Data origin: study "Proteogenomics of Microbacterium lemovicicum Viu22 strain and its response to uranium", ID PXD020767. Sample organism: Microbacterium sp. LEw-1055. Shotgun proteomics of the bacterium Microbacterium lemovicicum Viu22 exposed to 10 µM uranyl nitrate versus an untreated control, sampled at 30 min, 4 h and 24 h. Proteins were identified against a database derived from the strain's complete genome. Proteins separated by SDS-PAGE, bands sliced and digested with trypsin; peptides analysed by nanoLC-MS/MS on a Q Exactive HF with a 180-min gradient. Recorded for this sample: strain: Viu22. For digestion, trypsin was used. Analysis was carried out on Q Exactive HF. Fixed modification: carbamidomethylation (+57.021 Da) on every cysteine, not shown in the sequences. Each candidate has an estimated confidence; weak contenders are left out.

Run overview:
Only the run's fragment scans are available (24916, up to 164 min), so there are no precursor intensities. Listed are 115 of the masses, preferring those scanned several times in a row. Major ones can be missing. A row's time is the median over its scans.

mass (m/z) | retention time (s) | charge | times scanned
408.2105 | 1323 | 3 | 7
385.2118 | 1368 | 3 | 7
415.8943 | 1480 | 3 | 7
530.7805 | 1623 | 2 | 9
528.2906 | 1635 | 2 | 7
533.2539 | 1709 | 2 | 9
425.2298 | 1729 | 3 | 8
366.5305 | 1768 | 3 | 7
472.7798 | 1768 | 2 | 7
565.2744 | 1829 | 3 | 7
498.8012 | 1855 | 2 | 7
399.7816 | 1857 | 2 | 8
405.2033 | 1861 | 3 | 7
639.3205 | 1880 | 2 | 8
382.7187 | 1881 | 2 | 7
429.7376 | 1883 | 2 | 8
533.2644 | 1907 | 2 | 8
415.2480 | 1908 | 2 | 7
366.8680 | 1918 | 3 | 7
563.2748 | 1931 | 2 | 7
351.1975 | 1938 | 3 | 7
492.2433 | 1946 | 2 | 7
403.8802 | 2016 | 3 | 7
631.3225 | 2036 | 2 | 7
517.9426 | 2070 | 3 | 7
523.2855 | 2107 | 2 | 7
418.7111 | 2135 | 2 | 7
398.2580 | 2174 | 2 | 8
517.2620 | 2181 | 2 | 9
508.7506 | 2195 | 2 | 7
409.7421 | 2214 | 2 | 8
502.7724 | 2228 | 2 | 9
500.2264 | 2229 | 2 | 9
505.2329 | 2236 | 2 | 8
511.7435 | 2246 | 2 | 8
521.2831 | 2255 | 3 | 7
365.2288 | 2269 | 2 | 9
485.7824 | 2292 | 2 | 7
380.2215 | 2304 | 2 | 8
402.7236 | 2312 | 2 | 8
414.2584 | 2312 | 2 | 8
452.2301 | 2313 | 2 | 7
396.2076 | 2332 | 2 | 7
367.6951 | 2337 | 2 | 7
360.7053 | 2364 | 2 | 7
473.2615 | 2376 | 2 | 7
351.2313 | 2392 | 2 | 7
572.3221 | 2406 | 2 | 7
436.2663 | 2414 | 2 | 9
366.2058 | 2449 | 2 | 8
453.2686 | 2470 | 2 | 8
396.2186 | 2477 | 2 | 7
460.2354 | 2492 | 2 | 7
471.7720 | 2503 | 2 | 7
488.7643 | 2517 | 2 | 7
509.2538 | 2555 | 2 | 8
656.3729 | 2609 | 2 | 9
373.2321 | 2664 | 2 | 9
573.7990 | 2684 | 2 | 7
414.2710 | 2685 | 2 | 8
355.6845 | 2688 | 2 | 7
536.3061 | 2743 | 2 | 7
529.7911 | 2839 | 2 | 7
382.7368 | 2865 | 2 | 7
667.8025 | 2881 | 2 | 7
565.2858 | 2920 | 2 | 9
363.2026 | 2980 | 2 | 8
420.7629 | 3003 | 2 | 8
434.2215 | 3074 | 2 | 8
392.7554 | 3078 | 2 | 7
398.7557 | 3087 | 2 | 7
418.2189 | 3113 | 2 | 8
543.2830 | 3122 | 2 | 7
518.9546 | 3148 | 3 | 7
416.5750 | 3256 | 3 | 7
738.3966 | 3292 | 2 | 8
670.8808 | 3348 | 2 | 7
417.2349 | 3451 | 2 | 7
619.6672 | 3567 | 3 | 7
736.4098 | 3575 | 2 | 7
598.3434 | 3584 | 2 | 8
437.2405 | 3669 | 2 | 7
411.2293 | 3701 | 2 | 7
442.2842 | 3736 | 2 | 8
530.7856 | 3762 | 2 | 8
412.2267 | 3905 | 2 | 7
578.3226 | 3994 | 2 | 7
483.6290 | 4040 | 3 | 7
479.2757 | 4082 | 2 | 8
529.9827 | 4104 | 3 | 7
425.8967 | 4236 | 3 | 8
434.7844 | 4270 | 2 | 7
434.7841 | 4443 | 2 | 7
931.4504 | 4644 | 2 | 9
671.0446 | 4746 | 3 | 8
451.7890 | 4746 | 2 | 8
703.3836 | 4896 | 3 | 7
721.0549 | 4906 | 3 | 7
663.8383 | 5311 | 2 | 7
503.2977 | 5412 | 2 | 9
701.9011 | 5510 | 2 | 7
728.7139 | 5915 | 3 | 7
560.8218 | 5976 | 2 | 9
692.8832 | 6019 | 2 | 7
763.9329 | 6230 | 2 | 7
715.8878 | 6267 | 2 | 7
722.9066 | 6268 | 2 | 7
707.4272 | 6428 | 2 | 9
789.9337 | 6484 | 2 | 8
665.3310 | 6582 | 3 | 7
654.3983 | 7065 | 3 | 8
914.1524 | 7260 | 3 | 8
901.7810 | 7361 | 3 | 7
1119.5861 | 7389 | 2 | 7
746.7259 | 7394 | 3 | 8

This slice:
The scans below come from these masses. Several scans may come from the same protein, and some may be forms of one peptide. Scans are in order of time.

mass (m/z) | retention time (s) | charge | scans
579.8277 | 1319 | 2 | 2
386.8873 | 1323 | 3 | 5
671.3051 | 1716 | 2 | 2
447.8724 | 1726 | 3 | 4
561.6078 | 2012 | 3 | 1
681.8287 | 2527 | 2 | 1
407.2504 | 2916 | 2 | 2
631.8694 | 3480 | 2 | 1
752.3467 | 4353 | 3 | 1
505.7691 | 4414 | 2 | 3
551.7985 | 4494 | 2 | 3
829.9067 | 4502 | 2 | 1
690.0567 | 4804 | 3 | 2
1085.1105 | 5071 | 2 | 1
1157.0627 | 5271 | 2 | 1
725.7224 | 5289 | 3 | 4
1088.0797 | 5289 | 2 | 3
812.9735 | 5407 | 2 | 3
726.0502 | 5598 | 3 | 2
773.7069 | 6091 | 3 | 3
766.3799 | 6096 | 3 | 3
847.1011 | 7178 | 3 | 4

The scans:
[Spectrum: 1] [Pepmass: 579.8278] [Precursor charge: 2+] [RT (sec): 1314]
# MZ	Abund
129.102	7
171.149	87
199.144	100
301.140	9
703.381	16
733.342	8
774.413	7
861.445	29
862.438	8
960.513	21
Labelled peaks: 129.102 y1-H2O | 171.149 a2 | 199.144 b2 | 703.381 y6 | 774.413 y7 | 861.445 y8 | 960.513 y9
Assignment: VVVSAGDRVEK
Certainty: high

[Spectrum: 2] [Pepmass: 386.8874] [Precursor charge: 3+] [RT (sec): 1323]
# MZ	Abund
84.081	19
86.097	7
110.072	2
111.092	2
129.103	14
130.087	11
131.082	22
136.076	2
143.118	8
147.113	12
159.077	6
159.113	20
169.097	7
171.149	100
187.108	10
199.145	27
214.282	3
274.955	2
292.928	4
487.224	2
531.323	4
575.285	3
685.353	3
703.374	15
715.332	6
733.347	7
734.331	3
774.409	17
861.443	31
The same neutral mass as scan 1, at another charge and at about the same time. Recurring here: that scan's b2, y6, y7 and y8.
Labelled peaks: 84.081 imm K-NH3 | 129.103 y1-H2O | 130.087 y1-NH3 | 131.082 int. SA-CO | 147.113 y1 | 159.077 int. SA | 159.113 int. VS-CO | 169.097 int. VS-H2O | 171.149 a2 | 187.108 int. VS | 199.145 b2 | 531.323 y4 | 703.374 y6 | 774.409 y7 | 861.443 y8
Assignment: VVVSAGDRVEK
Certainty: very high

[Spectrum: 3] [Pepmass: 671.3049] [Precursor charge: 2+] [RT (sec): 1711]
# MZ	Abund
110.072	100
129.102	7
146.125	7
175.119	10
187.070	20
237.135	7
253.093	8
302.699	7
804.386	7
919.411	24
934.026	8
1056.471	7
Labelled peaks: 110.072 imm H | 175.119 y1 | 187.070 b2 | 237.135 int. VH | 253.093 int. HD | 804.386 y7 | 919.411 y8 | 1056.471 y9
Assignment: DAVHDDELNASR
Certainty: high

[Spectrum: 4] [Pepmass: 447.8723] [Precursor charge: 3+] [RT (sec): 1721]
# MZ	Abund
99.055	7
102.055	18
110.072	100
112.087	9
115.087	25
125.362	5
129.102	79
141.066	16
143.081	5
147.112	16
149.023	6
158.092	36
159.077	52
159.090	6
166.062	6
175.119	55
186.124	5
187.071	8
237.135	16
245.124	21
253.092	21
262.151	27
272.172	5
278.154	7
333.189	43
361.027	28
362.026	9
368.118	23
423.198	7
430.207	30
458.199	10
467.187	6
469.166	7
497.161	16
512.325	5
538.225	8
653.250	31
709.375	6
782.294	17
Labelled peaks: 102.055 imm E | 110.072 imm H | 112.087 imm R-NH3 | 158.092 y1-NH3 | 159.077 a2 | 175.119 y1 | 187.071 b2 | 237.135 int. VH | 245.124 y2-NH3 | 253.092 int. HD | 262.151 y2 | 333.189 y3 | 368.118 int. HDD | 423.198 b4 | 430.207 y4-NH3 | 467.187 int. VHDD | 497.161 int. HDDE | 538.225 b5 | 653.250 b6 | 782.294 b7
Assignment: DAVHDDELNASR
Certainty: very high

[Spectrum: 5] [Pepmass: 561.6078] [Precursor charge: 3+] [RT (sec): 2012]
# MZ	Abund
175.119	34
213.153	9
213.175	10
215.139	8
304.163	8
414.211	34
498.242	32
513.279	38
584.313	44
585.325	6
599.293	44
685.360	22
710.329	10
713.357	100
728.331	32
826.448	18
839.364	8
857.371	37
Labelled peaks: 175.119 y1 | 304.163 y2 | 414.211 b4 | 498.242 y4 | 513.279 b5 | 584.313 b6 | 599.293 y5 | 685.360 a7 | 710.329 y6-H2O | 713.357 b7 | 728.331 y6 | 826.448 b8 | 839.364 y7-H2O | 857.371 y7
Assignment: ARADVAELEETGHER
Certainty: very high

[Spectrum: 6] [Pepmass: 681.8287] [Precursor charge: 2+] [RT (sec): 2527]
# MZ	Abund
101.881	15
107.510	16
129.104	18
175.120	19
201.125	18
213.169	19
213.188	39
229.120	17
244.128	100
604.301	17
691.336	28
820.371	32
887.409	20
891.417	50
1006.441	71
Labelled peaks: 175.120 y1 | 201.125 int. ID-CO | 229.120 int. ID | 244.128 b3 | 604.301 y6 | 691.336 y7 | 820.371 y8 | 891.417 y9 | 1006.441 y10
Assignment: SGVIDAESGESVGR
Certainty: very high

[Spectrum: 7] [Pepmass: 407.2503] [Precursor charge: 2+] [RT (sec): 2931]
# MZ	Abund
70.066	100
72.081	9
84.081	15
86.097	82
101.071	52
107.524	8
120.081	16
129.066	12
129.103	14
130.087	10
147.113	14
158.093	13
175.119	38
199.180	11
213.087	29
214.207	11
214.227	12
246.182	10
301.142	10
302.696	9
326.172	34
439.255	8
Labelled peaks: nothing assigned
Assignment: no reliable match

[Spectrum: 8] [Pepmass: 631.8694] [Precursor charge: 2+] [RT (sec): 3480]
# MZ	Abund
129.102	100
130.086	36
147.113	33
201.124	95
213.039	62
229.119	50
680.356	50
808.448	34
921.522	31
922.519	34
Labelled peaks: 129.102 y1-H2O | 130.086 y1-NH3 | 147.113 y1 | 201.124 a2 | 229.119 b2 | 680.356 y6 | 808.448 y7 | 921.522 y8 | 922.519 y8 iso1
Assignment: DIILKPVVSEK + a sodium ion in place of a proton (+21.982 Da) (site open)
Certainty: high
Source protein: 50S ribosomal protein L23 (rplW, A0ACD4B480, Microbacterium maritypicum)

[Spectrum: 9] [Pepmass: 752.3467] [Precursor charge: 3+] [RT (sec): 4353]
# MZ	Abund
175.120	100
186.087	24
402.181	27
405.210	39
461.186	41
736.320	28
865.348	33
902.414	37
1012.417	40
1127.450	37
Labelled peaks: 175.120 y1 | 402.181 b7++ | 405.210 y3 | 461.186 b4 | 736.320 y6 | 865.348 y7 | 902.414 b8 | 1012.417 y8 | 1127.450 y9
Assignment: HADHVNEVIIDFESEDTER
Certainty: very high

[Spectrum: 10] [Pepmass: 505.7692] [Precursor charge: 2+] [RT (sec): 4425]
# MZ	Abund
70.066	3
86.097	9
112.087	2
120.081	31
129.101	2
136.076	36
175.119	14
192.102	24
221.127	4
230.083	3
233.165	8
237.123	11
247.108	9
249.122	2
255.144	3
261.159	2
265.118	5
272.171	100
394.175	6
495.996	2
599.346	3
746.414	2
Labelled peaks: 70.066 imm P | 86.097 imm L/I | 112.087 imm R-NH3 | 120.081 imm F | 136.076 imm Y | 175.119 y1 | 221.127 int. TF-CO | 233.165 int. FL-CO | 237.123 a2 | 247.108 b2-H2O | 249.122 int. TF | 255.144 y2-NH3 | 261.159 int. FL | 265.118 b2 | 272.171 y2 | 394.175 b3-H2O | 599.346 y5 | 746.414 y6
Assignment: YTFLVDPR
Certainty: very high
Source protein: 50S ribosomal protein L23 (rplW, A0ACD4B480, Microbacterium maritypicum)

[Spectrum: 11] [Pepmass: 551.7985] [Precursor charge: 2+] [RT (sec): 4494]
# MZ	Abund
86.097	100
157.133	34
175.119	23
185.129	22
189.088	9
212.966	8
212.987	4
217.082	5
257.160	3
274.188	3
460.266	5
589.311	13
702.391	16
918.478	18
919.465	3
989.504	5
Labelled peaks: 86.097 imm L/I | 157.133 a2 | 175.119 y1 | 185.129 b2 | 189.088 int. SE-CO | 217.082 int. SE | 257.160 y2-NH3 | 274.188 y2 | 460.266 y3 | 589.311 y4 | 702.391 y5 | 918.478 y7 | 989.504 y8
Assignment: LASELEWVR
Certainty: very high

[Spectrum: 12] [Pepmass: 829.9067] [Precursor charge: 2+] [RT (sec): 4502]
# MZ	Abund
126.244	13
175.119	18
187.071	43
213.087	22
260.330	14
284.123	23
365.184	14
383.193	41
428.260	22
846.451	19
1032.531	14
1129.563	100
Labelled peaks: 175.119 y1 | 187.071 b2 | 284.123 int. PAD | 383.193 b4-H2O | 428.260 y4 | 846.451 y8 | 1032.531 y10 | 1129.563 y11
Assignment: EGITEPADISSMPGVR
Certainty: high

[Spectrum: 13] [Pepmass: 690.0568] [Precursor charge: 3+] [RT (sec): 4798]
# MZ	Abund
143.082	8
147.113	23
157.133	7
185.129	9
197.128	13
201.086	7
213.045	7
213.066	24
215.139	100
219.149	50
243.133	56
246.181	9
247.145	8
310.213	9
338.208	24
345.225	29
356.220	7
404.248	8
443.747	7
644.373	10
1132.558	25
Labelled peaks: 143.082 int. AA | 147.113 y1 | 157.133 int. LA-CO | 185.129 int. LA | 215.139 a2 | 243.133 b2 | 246.181 y2 | 338.208 b3-H2O | 356.220 b3 | 404.248 y4
Assignment: ELLAAGATVQRPLWASTGVK
Certainty: high

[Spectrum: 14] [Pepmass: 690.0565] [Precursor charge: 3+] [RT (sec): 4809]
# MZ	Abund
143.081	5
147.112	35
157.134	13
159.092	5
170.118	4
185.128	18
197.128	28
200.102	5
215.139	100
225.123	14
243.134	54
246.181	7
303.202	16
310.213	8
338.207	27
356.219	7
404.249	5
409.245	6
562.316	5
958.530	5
The same precursor as scan 13 and at about the same time. Shared peaks include scan 13's b2, b3, y1, y2 and y4.
Labelled peaks: 143.081 int. AA | 147.112 y1 | 157.134 int. LA-CO | 159.092 imm W | 185.128 int. LA | 200.102 int. AAG | 215.139 a2 | 225.123 b2-H2O | 243.134 b2 | 246.181 y2 | 303.202 y3 | 338.207 b3-H2O | 356.219 b3 | 404.249 y4 | 409.245 b4-H2O | 562.316 y6 | 958.530 y9
Assignment: ELLAAGATVQRPLWASTGVK
Certainty: high

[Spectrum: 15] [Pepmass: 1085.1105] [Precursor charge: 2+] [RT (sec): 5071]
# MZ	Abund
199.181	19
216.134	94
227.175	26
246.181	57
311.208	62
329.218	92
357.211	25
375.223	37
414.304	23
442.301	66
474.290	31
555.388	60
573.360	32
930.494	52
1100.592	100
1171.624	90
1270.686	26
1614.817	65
Labelled peaks: 199.181 int. LI-CO | 216.134 b2 | 227.175 int. LI | 246.181 y2 | 311.208 b3-H2O | 329.218 b3 | 357.211 y3-H2O | 375.223 y3 | 414.304 a4 | 442.301 b4 | 474.290 y4 | 555.388 b5 | 573.360 y5 | 930.494 y10 | 1100.592 y12 | 1171.624 y13 | 1270.686 y14 | 1614.817 y17
Assignment: SKLILTNEVAGLGGAGDVVEVK
Certainty: very high

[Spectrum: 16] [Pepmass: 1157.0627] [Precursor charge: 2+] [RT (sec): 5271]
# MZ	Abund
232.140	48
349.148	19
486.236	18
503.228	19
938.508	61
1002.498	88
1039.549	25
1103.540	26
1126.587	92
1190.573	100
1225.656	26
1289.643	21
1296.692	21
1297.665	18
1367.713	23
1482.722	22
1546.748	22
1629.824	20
Labelled peaks: 232.140 y2 | 349.148 int. AGGY | 1002.498 y9 | 1039.549 y10-CH4SO | 1103.540 y10 | 1190.573 y11 | 1289.643 y12 | 1367.713 y14-CH4SO | 1546.748 y15 | 1629.824 y16-CH4SO
Assignment: VAGGYTAFDAAVSTPELM(ox)GQVGR
Certainty: high

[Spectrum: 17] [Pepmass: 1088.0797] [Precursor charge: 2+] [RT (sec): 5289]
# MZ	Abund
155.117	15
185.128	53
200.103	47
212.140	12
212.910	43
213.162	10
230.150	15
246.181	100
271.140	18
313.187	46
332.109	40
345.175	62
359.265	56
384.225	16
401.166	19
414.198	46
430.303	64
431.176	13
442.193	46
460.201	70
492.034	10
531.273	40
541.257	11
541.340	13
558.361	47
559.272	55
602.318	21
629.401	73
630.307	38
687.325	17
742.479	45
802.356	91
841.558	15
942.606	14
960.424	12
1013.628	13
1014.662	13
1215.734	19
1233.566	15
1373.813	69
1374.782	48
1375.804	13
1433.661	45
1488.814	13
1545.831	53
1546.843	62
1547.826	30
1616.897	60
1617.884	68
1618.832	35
Labelled peaks: 185.128 int. LA | 200.103 int. AQ | 212.140 b2-H2O | 213.162 int. VL | 230.150 b2 | 246.181 y2 | 271.140 int. AQA | 313.187 int. LAQ | 332.109 int. TDD | 345.175 b3 | 359.265 y3 | 384.225 int. LAQA | 401.166 int. DDVA | 430.303 y4 | 431.176 int. TDDV | 442.193 b4-H2O | 460.201 b4 | 531.273 a5 | 541.257 b5-H2O | 541.340 y5-NH3 | 558.361 y5 | 559.272 b5 | 602.318 a6 | 629.401 y6 | 630.307 b6 | 687.325 b7 | 742.479 y7 | 802.356 b8 | 841.558 y8 | 942.606 y9 | 960.424 b10 | 1013.628 y10 | 1215.734 y12 | 1233.566 b13 | 1373.813 y14 | 1433.661 b15 | 1488.814 y15 | 1545.831 y16 | 1546.843 y16 iso1 | 1616.897 y17
Assignment: KTDDVAGDGTTTATVLAQALVK
Certainty: very high

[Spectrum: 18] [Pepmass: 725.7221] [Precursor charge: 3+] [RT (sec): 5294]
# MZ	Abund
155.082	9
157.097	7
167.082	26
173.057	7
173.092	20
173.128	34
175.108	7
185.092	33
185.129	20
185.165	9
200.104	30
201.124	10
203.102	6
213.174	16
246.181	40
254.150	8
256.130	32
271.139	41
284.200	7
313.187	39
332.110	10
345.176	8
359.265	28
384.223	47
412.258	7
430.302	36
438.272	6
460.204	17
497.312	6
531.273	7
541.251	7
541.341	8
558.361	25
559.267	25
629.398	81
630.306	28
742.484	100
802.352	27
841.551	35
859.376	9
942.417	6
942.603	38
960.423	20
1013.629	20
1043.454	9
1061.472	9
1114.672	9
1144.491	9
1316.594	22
Same neutral mass as scan 17, in a different charge state and at about the same time. The peaks in common include scan 17's y3, y4, y5, y6, y7, y8, y9 and y10.
Labelled peaks: 173.057 int. GD | 173.092 b3++ | 173.128 int. TV-CO | 175.108 int. TT-CO | 185.092 int. TT-H2O | 185.129 int. LA | 200.104 int. AQ | 201.124 int. TV | 203.102 int. TT | 246.181 y2 | 271.139 int. AQA | 313.187 int. LAQ | 332.110 int. TDD | 345.176 b3 | 359.265 y3 | 384.223 int. LAQA | 412.258 int. VLAQ | 430.302 y4 | 460.204 b4 | 531.273 a5 | 541.341 y5-NH3 | 558.361 y5 | 559.267 b5 | 629.398 y6 | 630.306 b6 | 742.484 y7 | 802.352 b8 | 841.551 y8 | 859.376 b9 | 942.417 b10-H2O | 942.603 y9 | 960.423 b10 | 1013.629 y10 | 1043.454 b11-H2O | 1061.472 b11 | 1114.672 y11 | 1316.594 b14-H2O
Assignment: KTDDVAGDGTTTATVLAQALVK
Certainty: very high

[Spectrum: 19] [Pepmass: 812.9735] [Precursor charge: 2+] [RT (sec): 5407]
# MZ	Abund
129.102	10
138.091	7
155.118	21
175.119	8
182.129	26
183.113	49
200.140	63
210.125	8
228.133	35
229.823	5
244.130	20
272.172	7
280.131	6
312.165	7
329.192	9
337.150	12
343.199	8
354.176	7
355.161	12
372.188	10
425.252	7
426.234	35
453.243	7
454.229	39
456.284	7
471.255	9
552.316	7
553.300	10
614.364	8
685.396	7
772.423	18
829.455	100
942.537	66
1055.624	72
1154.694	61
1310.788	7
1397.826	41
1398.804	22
Labelled peaks: 175.119 y1 | 200.140 a2 | 210.125 b2-H2O | 228.133 b2 | 244.130 int. VSG | 272.172 y2 | 312.165 y3-NH3 | 329.192 y3 | 343.199 int. VSGV | 354.176 b4-H2O | 355.161 b4-NH3 | 372.188 b4 | 425.252 y4-NH3 | 453.243 b5-H2O | 454.229 b5-NH3 | 471.255 b5 | 552.316 b6-H2O | 553.300 b6-NH3 | 614.364 y6 | 685.396 y7 | 772.423 y8 | 829.455 y9 | 942.537 y10 | 1055.624 y11 | 1154.694 y12 | 1310.788 y14 | 1397.826 y15
Assignment: QVSGVVLLGSAATLGPR
Certainty: very high

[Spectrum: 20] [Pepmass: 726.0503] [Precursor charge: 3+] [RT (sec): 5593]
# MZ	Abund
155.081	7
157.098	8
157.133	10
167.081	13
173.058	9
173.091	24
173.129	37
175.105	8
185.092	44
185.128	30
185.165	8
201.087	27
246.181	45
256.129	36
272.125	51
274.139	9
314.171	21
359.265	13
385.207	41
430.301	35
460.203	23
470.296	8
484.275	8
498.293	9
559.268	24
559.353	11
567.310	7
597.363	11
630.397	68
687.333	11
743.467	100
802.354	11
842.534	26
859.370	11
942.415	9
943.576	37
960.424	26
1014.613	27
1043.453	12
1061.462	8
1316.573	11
Compared with scan 17, this peptide measures about 0.98 Da heavier. Shared peaks include scan 17's b4, b5, b7, b8, b10, y2, y3 and y4. Shifted by that mass: that scan's y5 to 559.353, y7 to 743.467, y8 to 842.534, y9 to 943.576, y10 to 1014.613.
Labelled peaks: 157.133 int. LA-CO | 173.091 b3++ | 185.128 int. LA | 201.087 int. AQ(deam) | 246.181 y2 | 256.129 int. TTA-H2O | 272.125 int. AQ(deam)A | 274.139 int. TTA | 314.171 int. LAQ(deam) | 359.265 y3 | 385.207 int. LAQ(deam)A | 430.301 y4 | 460.203 b4 | 559.268 b5 | 559.353 y5 | 687.333 b7 | 743.467 y7 | 802.354 b8 | 842.534 y8 | 859.370 b9 | 942.415 b10-H2O | 943.576 y9 | 960.424 b10 | 1014.613 y10 | 1043.453 b11-H2O | 1061.462 b11 | 1316.573 b14-H2O
Assignment: KTDDVAGDGTTTATVLAQ(deam)ALVK
Certainty: very high

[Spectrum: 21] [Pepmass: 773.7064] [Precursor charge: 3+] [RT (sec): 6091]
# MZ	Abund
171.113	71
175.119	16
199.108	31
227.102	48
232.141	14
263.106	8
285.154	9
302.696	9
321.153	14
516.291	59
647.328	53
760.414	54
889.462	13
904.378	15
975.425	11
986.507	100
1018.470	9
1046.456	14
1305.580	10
Labelled peaks: 171.113 b2 | 175.119 y1 | 199.108 int. TP | 227.102 int. PE | 232.141 y2 | 285.154 b4 | 516.291 y5 | 647.328 y6 | 760.414 y7 | 889.462 y8 | 904.378 b9 | 975.425 b10 | 986.507 y9 | 1046.456 b11
Assignment: VAGGYTAFDAAVSTPELMGQVGR plus a sodium ion in place of a proton (+21.982 Da), site not determined
Certainty: high

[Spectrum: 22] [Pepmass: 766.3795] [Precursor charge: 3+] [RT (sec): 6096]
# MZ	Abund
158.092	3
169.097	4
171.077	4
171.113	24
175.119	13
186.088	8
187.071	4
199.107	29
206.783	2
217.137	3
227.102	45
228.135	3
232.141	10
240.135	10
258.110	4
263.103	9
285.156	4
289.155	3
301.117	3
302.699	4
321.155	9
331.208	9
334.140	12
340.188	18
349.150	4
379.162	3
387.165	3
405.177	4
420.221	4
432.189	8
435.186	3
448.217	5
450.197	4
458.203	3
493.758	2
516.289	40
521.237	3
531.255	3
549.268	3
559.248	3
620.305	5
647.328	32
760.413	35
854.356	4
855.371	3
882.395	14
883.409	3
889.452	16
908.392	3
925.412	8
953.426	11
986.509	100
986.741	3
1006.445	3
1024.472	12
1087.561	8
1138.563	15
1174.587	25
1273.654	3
Compared with scan 16, this peptide measures about 15.99 Da lighter. Shared peaks include that scan's y2. Moved by the same mass: scan 16's y9 to 986.509, y10 to 1087.561, y11 to 1174.587, y12 to 1273.654.
Labelled peaks: 158.092 y1-NH3 | 171.113 b2 | 175.119 y1 | 186.088 int. GQ | 187.071 int. DA | 199.107 int. TP | 227.102 int. PE | 228.135 b3 | 232.141 y2 | 258.110 int. DAA | 263.103 int. FD | 285.156 b4 | 331.208 y3 | 334.140 int. AFD | 340.188 int. PEL | 349.150 int. AGGY | 379.162 int. GGYT | 405.177 int. AFDA | 420.221 a5 | 435.186 int. TAFD | 448.217 b5 | 493.758 y9++ | 516.289 y5 | 531.255 b6-H2O | 549.268 b6 | 620.305 b7 | 647.328 y6 | 760.413 y7 | 882.395 b9 | 889.452 y8 | 953.426 b10 | 986.509 y9 | 1024.472 b11 | 1087.561 y10 | 1174.587 y11 | 1273.654 y12
Assignment: VAGGYTAFDAAVSTPELMGQVGR
Certainty: very high

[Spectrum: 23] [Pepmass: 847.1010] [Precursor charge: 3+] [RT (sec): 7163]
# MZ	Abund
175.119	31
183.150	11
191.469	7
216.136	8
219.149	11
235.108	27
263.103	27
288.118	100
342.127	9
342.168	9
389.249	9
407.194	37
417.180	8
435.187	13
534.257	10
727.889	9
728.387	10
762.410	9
Labelled peaks: 175.119 y1 | 235.108 int. DF-CO | 263.103 int. DF | 288.118 b3 | 342.127 int. PED | 389.249 y3 | 407.194 a4 | 417.180 b4-H2O | 435.187 b4 | 534.257 b5 | 727.889 y13++ | 728.387 y13++ iso1 | 762.410 y6
Assignment: TADFVPLPEDPAGPVRDMIETLR
Certainty: high

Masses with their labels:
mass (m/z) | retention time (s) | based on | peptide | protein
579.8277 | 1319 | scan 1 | VVVSAGDRVEK | -
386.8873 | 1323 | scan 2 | VVVSAGDRVEK | -
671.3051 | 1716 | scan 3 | DAVHDDELNASR | -
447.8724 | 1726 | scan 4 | DAVHDDELNASR | -
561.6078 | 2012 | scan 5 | ARADVAELEETGHER | -
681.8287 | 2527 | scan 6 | SGVIDAESGESVGR | -
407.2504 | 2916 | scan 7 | unlabelled | -
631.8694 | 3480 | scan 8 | DIILKPVVSEK with a sodium ion in place of a proton (+21.982 Da) (unlocalised) | rplW
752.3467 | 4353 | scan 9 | HADHVNEVIIDFESEDTER | -
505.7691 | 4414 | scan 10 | YTFLVDPR | rplW
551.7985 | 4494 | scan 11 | LASELEWVR | -
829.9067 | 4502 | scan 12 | EGITEPADISSMPGVR | -
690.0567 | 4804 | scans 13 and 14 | ELLAAGATVQRPLWASTGVK | -
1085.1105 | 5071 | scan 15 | SKLILTNEVAGLGGAGDVVEVK | -
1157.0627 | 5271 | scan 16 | VAGGYTAFDAAVSTPELM(ox)GQVGR | -
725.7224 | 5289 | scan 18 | KTDDVAGDGTTTATVLAQALVK | -
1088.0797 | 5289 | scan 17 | KTDDVAGDGTTTATVLAQALVK | -
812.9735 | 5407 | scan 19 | QVSGVVLLGSAATLGPR | -
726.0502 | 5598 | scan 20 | KTDDVAGDGTTTATVLAQ(deam)ALVK | -
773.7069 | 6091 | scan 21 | VAGGYTAFDAAVSTPELMGQVGR plus a sodium ion in place of a proton (+21.982 Da), site not determined | -
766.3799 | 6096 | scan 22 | VAGGYTAFDAAVSTPELMGQVGR | -
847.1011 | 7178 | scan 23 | TADFVPLPEDPAGPVRDMIETLR | -

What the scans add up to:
- Scans 8 and 10: 2 peptides of 50S ribosomal protein L23 (rplW, A0ACD4B480, Microbacterium maritypicum). These scans cover residues 18-28 and 38-45 of its 107 residues.